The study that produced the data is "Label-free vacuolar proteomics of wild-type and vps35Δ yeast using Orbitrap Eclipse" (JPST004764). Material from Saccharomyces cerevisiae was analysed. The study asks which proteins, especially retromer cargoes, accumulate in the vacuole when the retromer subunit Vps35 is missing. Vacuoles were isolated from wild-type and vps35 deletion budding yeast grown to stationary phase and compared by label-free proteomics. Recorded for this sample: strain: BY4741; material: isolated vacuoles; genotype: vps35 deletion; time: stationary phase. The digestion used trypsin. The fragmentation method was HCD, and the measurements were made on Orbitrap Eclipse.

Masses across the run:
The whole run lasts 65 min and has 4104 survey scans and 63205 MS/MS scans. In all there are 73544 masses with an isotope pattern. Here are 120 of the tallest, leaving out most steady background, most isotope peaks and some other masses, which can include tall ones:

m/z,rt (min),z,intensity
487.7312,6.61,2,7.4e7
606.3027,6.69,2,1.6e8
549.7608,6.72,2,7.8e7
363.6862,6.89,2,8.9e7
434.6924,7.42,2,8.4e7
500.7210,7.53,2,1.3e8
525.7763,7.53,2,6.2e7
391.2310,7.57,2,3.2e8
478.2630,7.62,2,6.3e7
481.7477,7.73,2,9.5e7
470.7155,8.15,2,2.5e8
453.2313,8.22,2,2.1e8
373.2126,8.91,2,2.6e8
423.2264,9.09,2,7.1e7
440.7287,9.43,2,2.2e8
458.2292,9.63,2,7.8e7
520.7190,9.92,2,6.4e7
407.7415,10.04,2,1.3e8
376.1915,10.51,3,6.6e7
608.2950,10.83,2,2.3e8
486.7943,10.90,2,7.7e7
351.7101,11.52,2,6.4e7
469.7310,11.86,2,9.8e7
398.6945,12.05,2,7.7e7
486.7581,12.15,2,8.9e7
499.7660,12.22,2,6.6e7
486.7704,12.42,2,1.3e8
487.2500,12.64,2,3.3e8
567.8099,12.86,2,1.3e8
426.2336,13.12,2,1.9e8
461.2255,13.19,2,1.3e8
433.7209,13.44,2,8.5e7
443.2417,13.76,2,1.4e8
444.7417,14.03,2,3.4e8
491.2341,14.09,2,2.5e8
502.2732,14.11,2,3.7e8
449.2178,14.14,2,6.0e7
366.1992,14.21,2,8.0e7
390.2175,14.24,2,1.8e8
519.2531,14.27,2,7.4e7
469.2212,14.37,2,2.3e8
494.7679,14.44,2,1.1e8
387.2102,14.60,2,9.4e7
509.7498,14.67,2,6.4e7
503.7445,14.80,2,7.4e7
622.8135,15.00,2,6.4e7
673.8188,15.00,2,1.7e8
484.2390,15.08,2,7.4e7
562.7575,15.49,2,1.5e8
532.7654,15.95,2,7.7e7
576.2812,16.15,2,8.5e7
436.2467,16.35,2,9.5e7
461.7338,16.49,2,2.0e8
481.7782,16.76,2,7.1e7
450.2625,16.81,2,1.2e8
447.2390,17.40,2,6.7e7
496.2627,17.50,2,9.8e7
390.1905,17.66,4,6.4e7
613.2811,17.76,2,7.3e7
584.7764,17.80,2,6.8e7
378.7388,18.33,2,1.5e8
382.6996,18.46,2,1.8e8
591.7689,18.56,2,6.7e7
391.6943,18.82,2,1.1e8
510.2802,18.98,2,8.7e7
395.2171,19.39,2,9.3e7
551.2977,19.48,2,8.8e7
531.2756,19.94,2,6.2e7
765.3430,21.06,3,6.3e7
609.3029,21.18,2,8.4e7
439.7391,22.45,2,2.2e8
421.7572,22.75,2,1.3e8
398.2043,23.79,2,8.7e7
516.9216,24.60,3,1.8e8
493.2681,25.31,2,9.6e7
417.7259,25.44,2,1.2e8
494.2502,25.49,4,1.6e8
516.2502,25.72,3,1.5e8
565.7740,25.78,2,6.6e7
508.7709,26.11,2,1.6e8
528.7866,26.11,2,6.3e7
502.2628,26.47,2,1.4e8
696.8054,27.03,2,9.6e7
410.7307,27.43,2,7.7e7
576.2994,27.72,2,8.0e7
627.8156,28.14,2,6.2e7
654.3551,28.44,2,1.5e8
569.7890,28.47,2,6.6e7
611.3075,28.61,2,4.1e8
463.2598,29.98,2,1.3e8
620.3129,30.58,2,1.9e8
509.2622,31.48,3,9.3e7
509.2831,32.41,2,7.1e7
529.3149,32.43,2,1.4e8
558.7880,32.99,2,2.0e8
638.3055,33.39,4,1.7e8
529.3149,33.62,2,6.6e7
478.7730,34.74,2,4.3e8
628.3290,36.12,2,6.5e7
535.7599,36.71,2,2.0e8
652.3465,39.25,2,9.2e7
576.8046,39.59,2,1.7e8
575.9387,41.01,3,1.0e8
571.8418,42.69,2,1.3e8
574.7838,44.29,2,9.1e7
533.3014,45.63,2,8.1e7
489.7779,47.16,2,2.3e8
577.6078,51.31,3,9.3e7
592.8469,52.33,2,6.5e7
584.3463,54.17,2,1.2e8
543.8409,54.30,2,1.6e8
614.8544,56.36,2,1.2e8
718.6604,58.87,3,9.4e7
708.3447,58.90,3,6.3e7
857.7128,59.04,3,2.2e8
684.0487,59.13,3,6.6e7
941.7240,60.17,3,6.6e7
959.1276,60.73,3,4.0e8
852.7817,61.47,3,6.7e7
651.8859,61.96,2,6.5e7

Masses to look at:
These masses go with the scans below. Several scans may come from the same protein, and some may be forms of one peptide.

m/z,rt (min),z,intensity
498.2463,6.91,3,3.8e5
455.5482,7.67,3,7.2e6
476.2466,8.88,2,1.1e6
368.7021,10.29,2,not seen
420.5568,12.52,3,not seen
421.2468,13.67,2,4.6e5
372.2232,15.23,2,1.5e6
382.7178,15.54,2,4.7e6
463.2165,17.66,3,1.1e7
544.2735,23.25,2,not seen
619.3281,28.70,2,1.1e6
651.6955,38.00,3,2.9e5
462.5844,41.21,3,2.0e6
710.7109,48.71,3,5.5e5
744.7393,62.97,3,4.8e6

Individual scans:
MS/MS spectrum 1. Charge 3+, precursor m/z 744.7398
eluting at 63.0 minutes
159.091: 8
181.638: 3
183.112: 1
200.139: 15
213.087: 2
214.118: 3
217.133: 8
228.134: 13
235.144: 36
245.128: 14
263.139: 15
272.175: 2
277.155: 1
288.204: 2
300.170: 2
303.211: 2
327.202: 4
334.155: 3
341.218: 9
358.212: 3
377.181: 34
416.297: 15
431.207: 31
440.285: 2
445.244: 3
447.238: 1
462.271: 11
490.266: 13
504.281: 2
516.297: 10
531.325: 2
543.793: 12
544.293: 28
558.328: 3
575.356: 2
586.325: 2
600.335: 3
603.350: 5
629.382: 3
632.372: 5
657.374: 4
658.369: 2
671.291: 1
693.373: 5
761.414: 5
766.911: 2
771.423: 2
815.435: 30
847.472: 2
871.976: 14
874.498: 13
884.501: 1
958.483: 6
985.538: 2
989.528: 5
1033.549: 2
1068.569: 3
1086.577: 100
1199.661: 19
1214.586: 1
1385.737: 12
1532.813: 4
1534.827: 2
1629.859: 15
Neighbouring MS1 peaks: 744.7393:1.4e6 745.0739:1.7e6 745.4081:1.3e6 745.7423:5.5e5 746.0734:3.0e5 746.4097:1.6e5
Likeliest peptide: YVNILPFWLPDLETDIRK
How sure: 99%
Fragment ions:
y2+: 303.21
y3+: 416.30
y4+: 531.33
y5+: 632.37
y6+: 761.41
y7+: 874.50
y8+: 989.53
y9+: 1086.58
y9++: 543.79
y10+: 1199.66
y10++: 600.34
y11+: 1385.74
y11++: 693.37
y12+: 1532.81
y12++: 766.91
y13+: 1629.86
y13++: 815.44
y14++: 871.98
y16++: 985.54
b2+: 263.14
b3+: 377.18
b4+: 490.27
b5+: 603.35
b7+: 847.47
b8+: 1033.55
y3-NH3++: 200.14
y9-H2O+: 1068.57
b2-H2O+: 245.13
b5-NH3+: 586.33
a2+: 235.14
a4+: 462.27
a5+: 575.36
internal PD: 213.09
internal VN: 214.12
internal NI: 228.13
internal WL-CO: 272.18
internal WL: 300.17
internal VNI: 327.20
internal FW: 334.16
internal NIL: 341.22
internal LPF: 358.21
internal PFW: 431.21
internal VNIL: 440.29
internal FWL: 447.24
internal LPFW: 544.29
internal PDLETD: 671.29
Imm-W: 159.09

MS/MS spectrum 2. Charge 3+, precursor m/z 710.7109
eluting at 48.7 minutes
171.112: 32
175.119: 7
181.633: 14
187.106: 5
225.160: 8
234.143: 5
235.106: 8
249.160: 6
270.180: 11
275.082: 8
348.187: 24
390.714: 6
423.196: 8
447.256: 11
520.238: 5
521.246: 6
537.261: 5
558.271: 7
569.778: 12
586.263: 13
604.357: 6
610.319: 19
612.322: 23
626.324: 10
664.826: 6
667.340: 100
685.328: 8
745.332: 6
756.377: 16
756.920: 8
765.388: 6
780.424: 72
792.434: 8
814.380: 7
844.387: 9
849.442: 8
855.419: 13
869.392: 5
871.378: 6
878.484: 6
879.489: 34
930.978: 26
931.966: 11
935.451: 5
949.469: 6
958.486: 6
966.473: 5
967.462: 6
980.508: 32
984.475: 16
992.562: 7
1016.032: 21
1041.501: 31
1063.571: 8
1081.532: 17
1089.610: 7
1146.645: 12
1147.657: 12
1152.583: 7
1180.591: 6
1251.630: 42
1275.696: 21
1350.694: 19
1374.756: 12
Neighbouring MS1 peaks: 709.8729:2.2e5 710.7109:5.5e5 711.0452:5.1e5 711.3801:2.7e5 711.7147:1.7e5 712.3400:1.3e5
Likeliest peptide: VAVYDAHVEGPLVIGYVNSK
How sure: 99%
Fragment ions:
y2+: 234.14
y3+: 348.19
y4+: 447.26
y5+: 610.32
y6+: 667.34
y7+: 780.42
y7++: 390.71
y8+: 879.49
y9+: 992.56
y11+: 1146.65
y12+: 1275.70
y13+: 1374.76
y16++: 849.44
y17++: 930.98
y18++: 980.51
y19++: 1016.03
b2+: 171.11
b3+: 270.18
b9+: 984.48
b10+: 1041.50
b10++: 521.25
b11++: 569.78
b12+: 1251.63
b12++: 626.32
b13+: 1350.69
b9-H2O+: 966.47
internal DAHV: 423.20
y11+ isotope: 1147.66

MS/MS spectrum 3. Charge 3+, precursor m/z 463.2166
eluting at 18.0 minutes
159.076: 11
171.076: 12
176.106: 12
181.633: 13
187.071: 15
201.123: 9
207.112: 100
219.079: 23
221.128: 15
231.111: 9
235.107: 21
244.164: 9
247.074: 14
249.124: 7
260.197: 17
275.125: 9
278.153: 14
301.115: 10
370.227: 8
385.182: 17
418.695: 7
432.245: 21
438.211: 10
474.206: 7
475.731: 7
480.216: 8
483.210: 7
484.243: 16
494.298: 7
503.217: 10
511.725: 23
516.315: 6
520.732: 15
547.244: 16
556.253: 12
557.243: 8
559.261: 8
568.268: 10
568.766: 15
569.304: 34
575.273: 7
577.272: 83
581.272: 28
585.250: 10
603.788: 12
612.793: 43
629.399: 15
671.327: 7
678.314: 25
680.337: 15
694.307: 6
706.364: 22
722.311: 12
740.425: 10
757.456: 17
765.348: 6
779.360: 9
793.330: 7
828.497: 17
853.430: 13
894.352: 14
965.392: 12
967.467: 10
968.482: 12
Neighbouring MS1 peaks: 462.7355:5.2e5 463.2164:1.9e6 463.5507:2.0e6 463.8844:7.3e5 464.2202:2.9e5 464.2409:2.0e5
Likeliest peptide: not identified

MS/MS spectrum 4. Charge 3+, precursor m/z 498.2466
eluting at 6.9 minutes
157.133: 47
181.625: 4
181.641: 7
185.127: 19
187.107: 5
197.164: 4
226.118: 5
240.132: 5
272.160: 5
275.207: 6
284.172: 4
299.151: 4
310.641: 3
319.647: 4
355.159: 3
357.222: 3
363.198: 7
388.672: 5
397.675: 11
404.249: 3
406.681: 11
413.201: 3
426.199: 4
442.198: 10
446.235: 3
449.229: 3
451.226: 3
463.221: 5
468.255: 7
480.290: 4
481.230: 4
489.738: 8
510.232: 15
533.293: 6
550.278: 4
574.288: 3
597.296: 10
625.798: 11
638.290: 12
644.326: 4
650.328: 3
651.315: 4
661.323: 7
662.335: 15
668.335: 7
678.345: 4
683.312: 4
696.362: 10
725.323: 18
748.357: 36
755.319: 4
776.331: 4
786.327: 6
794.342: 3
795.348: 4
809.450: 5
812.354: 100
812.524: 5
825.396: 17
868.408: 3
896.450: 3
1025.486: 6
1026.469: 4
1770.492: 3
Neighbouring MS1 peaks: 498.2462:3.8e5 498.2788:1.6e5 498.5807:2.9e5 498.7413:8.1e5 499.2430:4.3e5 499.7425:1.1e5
Likeliest peptide: KNPQEAYEEEKK
How sure: 99%
Fragment ions:
y2+: 275.21
y3+: 404.25
y4+: 533.29
y5+: 662.34
y6+: 825.40
y6++: 413.20
y8+: 1025.49
y10++: 625.80
b4+: 468.26
b5+: 597.30
b5++: 299.15
b6+: 668.34
y5-H2O+: 644.33
b2-NH3+: 226.12
b4-NH3+: 451.23
b6-H2O+: 650.33
b6-NH3+: 651.32
internal PQE: 355.16
internal PQEA: 426.20

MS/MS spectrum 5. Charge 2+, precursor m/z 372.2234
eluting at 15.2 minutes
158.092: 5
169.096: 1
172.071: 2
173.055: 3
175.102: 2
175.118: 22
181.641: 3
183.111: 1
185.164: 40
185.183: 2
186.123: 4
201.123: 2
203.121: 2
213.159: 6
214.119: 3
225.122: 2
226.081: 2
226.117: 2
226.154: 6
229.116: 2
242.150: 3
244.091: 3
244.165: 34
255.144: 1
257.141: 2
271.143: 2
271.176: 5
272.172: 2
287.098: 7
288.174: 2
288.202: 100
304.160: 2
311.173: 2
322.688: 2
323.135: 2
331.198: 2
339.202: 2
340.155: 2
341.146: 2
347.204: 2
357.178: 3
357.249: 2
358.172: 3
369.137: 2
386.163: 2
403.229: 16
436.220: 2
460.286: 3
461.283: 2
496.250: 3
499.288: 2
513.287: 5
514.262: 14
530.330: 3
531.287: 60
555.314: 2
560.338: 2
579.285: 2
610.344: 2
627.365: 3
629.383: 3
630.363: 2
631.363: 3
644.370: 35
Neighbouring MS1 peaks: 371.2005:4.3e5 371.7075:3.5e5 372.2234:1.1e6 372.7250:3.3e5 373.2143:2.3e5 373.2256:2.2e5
Likeliest peptide: VLDAGIR
How sure: 65%
Other possibilities: something unlisted (prob. 35%)
Fragment ions:
y1+: 175.12
y2+: 288.20
y5+: 531.29
y6+: 644.37
y6++: 322.69
b2+: 213.16
y1-NH3+: 158.09
y2-NH3+: 271.18
y5-NH3+: 514.26
y5-H2O++: 257.14
a2+: 185.16
internal LD-CO: 201.12
internal LD: 229.12
internal AGI: 242.15
internal DAG: 244.09
internal LDAG: 357.18

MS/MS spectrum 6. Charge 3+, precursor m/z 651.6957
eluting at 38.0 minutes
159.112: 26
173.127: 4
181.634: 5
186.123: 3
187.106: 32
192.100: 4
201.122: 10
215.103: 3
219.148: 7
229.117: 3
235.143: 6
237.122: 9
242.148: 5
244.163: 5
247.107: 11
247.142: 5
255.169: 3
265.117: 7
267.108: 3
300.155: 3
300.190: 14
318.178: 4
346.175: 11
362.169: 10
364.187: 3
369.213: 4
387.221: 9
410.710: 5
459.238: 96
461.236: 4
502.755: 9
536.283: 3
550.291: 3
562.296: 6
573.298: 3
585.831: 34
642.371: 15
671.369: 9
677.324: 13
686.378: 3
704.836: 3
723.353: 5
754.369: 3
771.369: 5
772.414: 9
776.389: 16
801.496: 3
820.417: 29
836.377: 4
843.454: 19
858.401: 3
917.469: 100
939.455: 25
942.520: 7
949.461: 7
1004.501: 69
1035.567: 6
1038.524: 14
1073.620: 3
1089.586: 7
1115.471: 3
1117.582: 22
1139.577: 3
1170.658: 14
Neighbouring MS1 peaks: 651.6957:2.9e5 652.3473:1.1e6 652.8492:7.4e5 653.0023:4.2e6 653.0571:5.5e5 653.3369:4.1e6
Likeliest peptide: AAVEEGILPGGGTALVK[Carbamidomethyl]ASR
How sure: 35%
Other possibilities: something unlisted (prob. 65%)
Fragment ions:
y7+: 801.50
y11+: 1073.62
y12+: 1170.66
y12++: 585.83
y13++: 642.37
b3+: 242.15
y5-H2O++: 300.19
y9-NH3+: 942.52

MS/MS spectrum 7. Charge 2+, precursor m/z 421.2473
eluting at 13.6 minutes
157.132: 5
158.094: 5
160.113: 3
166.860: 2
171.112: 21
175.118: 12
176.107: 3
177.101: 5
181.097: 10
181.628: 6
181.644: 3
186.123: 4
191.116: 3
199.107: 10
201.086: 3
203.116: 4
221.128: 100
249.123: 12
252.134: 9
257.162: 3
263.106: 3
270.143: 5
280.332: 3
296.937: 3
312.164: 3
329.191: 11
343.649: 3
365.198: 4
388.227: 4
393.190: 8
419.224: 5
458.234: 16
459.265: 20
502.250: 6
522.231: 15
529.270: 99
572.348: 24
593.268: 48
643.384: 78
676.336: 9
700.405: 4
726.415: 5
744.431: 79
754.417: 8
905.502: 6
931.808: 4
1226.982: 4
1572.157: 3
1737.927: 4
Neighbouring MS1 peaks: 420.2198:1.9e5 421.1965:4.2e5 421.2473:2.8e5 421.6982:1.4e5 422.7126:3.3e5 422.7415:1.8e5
Likeliest peptide: PTALANVR
How sure: 99%
Fragment ions:
y1+: 175.12
y3+: 388.23
y4+: 459.27
y5+: 572.35
y6+: 643.38
y7+: 744.43
b2+: 199.11
b3+: 270.14
y2-NH3+: 257.16
y7-H2O+: 726.42
b2-H2O+: 181.10
b3-H2O+: 252.13
a2+: 171.11

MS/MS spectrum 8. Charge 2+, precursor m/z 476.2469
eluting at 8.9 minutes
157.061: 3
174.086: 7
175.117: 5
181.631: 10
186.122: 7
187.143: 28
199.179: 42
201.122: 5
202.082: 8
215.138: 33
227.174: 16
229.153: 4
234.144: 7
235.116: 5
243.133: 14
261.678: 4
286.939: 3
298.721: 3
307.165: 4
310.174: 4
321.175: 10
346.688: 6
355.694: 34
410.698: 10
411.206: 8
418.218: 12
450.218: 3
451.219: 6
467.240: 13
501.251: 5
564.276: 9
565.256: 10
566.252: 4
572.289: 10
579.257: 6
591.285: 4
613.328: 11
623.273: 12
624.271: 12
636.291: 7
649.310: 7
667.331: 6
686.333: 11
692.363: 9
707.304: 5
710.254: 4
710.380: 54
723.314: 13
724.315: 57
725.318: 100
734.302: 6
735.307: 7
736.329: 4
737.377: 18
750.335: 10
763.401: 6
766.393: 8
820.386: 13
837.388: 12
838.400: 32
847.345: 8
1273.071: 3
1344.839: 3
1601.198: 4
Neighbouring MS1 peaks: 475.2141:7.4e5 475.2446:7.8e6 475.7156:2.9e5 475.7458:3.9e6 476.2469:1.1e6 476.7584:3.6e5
Likeliest peptide: not identified

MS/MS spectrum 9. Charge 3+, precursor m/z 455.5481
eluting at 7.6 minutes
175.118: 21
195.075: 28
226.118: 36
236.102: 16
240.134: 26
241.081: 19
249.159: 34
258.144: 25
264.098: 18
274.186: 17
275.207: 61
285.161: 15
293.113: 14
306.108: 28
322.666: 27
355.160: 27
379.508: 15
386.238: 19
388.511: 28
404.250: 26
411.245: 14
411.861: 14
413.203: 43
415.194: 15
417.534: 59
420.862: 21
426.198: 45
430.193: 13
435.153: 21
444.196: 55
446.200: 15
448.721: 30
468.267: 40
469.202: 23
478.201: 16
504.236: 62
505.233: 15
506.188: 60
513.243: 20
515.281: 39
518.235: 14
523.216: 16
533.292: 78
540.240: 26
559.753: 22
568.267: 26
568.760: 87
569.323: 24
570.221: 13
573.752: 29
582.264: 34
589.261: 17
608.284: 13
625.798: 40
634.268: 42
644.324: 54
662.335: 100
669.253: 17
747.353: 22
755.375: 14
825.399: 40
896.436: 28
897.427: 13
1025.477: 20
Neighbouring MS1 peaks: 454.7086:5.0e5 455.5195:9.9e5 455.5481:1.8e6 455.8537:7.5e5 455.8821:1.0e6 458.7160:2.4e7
Compared with scan 4, this peptide measures about 128.10 Da lighter. Shared peaks include that scan's y2+, y3+, y4+, y5+, y6+, y6++, y8+ and y10++. Moved by the same mass: scan 4's b5+ to 469.20 (b4+ here), b6+ to 540.24 (b5+ here).
Likeliest peptide: NPQEAYEEEKK
How sure: 99%
Fragment ions:
y2+: 275.21
y3+: 404.25
y4+: 533.29
y5+: 662.34
y6+: 825.40
y6++: 413.20
y7+: 896.44
y7++: 448.72
y8+: 1025.48
y8++: 513.24
y10++: 625.80
y10+++: 417.53
b4+: 469.20
b5+: 540.24
y3-H2O+: 386.24
y4-H2O+: 515.28
y4-H2O++: 258.14
y5-H2O+: 644.32
y5-H2O++: 322.67
y8-H2O++: 504.24
y9-H2O++: 568.27
y9-NH3++: 568.76
b2-NH3+: 195.08
b5-NH3+: 523.22
internal PQ: 226.12
internal YE: 293.11
internal PQE: 355.16
internal PQEA: 426.20
internal PQEAY: 589.26

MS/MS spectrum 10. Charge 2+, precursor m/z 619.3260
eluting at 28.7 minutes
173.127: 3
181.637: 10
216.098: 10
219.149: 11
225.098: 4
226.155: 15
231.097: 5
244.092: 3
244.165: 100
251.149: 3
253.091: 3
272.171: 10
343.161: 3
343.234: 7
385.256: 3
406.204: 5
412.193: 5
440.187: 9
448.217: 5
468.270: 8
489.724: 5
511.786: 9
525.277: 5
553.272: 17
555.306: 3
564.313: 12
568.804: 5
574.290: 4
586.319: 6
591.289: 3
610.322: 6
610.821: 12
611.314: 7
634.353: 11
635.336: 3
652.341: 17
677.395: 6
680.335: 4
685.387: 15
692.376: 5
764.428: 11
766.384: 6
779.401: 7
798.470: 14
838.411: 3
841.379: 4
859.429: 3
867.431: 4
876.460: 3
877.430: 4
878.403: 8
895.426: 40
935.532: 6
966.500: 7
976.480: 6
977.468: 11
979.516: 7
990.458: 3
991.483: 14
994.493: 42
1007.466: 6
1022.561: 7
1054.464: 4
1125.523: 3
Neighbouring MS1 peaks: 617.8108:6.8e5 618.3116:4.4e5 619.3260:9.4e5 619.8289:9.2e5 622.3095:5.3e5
Likeliest peptide: TNSHLVNEVPK
How sure: 99%
Fragment ions:
y2+: 244.17
y3+: 343.23
y5+: 586.32
y6+: 685.39
y7+: 798.47
y8+: 935.53
y8++: 468.27
y9+: 1022.56
y9++: 511.79
y10++: 568.80
b2+: 216.10
b4+: 440.19
b5+: 553.27
b6+: 652.34
b7+: 766.38
b8+: 895.43
b8++: 448.22
b9+: 994.49
y2-H2O+: 226.16
b8-NH3+: 878.40
b9-H2O+: 976.48
b9-NH3+: 977.47
a4+: 412.19
a5+: 525.28
a8+: 867.43
a9+: 966.50
p-H2O++: 610.32
p-NH3++: 610.82
internal SH: 225.10
internal NE: 244.09
internal HL: 251.15
internal VNE: 343.16

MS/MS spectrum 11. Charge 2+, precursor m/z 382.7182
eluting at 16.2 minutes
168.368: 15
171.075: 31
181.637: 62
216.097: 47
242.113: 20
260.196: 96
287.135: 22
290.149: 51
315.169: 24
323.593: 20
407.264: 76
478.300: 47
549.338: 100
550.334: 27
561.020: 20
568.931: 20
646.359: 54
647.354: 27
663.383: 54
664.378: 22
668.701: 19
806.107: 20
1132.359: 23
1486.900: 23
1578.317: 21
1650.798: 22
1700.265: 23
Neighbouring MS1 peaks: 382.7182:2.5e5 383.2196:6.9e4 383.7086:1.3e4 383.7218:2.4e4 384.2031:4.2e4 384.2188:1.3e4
Likeliest peptide: TNAAFLK
How sure: 99%
Fragment ions:
y2+: 260.20
y3+: 407.26
y4+: 478.30
y5+: 549.34
y6+: 663.38
b2+: 216.10
b3+: 287.14
y6-NH3+: 646.36
internal AAF: 290.15

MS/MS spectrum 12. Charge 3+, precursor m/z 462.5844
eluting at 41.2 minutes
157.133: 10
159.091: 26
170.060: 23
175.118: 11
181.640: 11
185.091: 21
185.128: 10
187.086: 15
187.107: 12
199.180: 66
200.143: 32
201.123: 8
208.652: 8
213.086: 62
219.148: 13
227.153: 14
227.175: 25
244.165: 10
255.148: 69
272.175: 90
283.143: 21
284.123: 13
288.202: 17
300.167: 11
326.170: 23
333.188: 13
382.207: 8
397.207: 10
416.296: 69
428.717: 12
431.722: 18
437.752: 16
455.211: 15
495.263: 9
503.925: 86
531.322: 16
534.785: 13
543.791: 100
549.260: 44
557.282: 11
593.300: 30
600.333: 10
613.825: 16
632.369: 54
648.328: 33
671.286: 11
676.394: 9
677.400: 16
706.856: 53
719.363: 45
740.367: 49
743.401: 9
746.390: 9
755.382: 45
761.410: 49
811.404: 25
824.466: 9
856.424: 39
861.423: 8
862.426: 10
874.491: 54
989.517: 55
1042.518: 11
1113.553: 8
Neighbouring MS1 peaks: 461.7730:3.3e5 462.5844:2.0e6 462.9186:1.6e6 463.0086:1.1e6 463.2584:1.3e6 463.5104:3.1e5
Compared with scan 1, this peptide measures about 846.47 Da lighter. The peaks in common include that scan's y3+, y4+, y5+, y6+, y7+, y8+, y9++ and y10++.
Likeliest peptide: WLPDLETDIRK
How sure: 99%
Fragment ions:
y3+: 416.30
y3++: 208.65
y4+: 531.32
y5+: 632.37
y6+: 761.41
y7+: 874.49
y7++: 437.75
y8+: 989.52
y8++: 495.26
y9++: 543.79
y10++: 600.33
b2+: 300.17
y6-H2O+: 743.40
y9-H2O++: 534.79
a2+: 272.18
internal LPD: 326.17
internal PDLE: 455.21
internal PDLETD: 671.29
Imm-W: 159.09

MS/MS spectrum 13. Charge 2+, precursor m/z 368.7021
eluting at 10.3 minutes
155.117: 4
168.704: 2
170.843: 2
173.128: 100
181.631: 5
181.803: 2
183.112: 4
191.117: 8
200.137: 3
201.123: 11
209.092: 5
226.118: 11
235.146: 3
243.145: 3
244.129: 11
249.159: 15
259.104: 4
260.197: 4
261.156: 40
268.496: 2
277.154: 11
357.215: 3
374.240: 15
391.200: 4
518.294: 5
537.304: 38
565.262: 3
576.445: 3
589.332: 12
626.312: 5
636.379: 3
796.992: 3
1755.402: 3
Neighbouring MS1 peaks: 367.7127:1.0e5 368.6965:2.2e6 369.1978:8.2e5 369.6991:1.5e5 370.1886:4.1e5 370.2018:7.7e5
Likeliest peptide: FAGSNLK
How sure: 75%
Other possibilities: something unlisted (prob. 25%)
Fragment ions:
y2+: 260.20
y3+: 374.24
y5+: 518.29
y6+: 589.33
y3-NH3+: 357.22
a2+: 191.12

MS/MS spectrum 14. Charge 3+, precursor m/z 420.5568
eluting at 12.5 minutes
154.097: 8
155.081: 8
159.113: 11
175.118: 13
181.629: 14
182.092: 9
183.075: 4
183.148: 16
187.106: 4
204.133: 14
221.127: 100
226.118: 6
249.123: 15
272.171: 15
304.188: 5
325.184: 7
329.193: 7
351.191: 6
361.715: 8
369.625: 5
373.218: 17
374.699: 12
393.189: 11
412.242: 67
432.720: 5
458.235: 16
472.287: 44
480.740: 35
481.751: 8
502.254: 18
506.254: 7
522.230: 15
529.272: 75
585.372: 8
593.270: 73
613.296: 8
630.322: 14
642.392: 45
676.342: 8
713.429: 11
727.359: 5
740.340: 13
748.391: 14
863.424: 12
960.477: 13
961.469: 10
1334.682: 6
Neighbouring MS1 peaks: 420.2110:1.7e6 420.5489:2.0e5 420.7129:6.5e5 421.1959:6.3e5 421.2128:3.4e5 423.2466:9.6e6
Likeliest peptide: ISVPDGK[Carbamidomethyl]TTER
How sure: 40%
Other possibilities: something unlisted (prob. 60%)
Fragment ions:
y1+: 175.12
y4+: 506.25
y6+: 748.39
y6++: 374.70
y7+: 863.42
y8+: 960.48
y8++: 480.74

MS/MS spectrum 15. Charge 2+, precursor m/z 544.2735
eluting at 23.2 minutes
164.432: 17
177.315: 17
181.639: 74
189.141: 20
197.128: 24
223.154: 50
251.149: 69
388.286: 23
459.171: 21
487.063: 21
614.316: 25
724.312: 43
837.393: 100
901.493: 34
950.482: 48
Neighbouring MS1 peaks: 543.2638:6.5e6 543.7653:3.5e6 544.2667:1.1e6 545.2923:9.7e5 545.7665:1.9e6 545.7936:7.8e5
Likeliest peptide: HLIFDEADK
How sure: 90%
Fragment ions:
y6+: 724.31
y7+: 837.39
y8+: 950.48
b2+: 251.15
a2+: 223.15

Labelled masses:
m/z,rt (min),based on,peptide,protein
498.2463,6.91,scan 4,KNPQEAYEEEKK,VTC3
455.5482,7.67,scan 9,NPQEAYEEEKK,VTC3
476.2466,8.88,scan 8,not assigned,-
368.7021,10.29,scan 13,FAGSNLK (uncertain),"MEX67, if the peptide is right"
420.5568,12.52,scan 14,ISVPDGK[Carbamidomethyl]TTER (only a guess),"VTC3, if the peptide is right"
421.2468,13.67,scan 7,PTALANVR,URA1
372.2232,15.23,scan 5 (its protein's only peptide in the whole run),VLDAGIR (uncertain),"LEU2, if the peptide is right (rests on one peptide)"
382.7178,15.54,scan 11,TNAAFLK,VTC3
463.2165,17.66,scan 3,not assigned,-
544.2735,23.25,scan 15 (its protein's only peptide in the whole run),HLIFDEADK,ROK1 (rests on one peptide)
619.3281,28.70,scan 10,TNSHLVNEVPK,VTC3
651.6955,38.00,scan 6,AAVEEGILPGGGTALVK[Carbamidomethyl]ASR (only a guess),"HSP60, if the peptide is right"
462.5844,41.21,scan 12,WLPDLETDIRK,VTC3
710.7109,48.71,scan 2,VAVYDAHVEGPLVIGYVNSK,MEX67
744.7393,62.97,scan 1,YVNILPFWLPDLETDIRK,VTC3

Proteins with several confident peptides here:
- Scans 1, 4, 9, 10, 11 and 12: 6 peptides of Vacuolar transporter chaperone 3 complex subunit 3 (VTC3, Q02725). These scans cover residues 514-524, 542-570 and 643-649 of its 835 residues. Scan 14 may belong here too.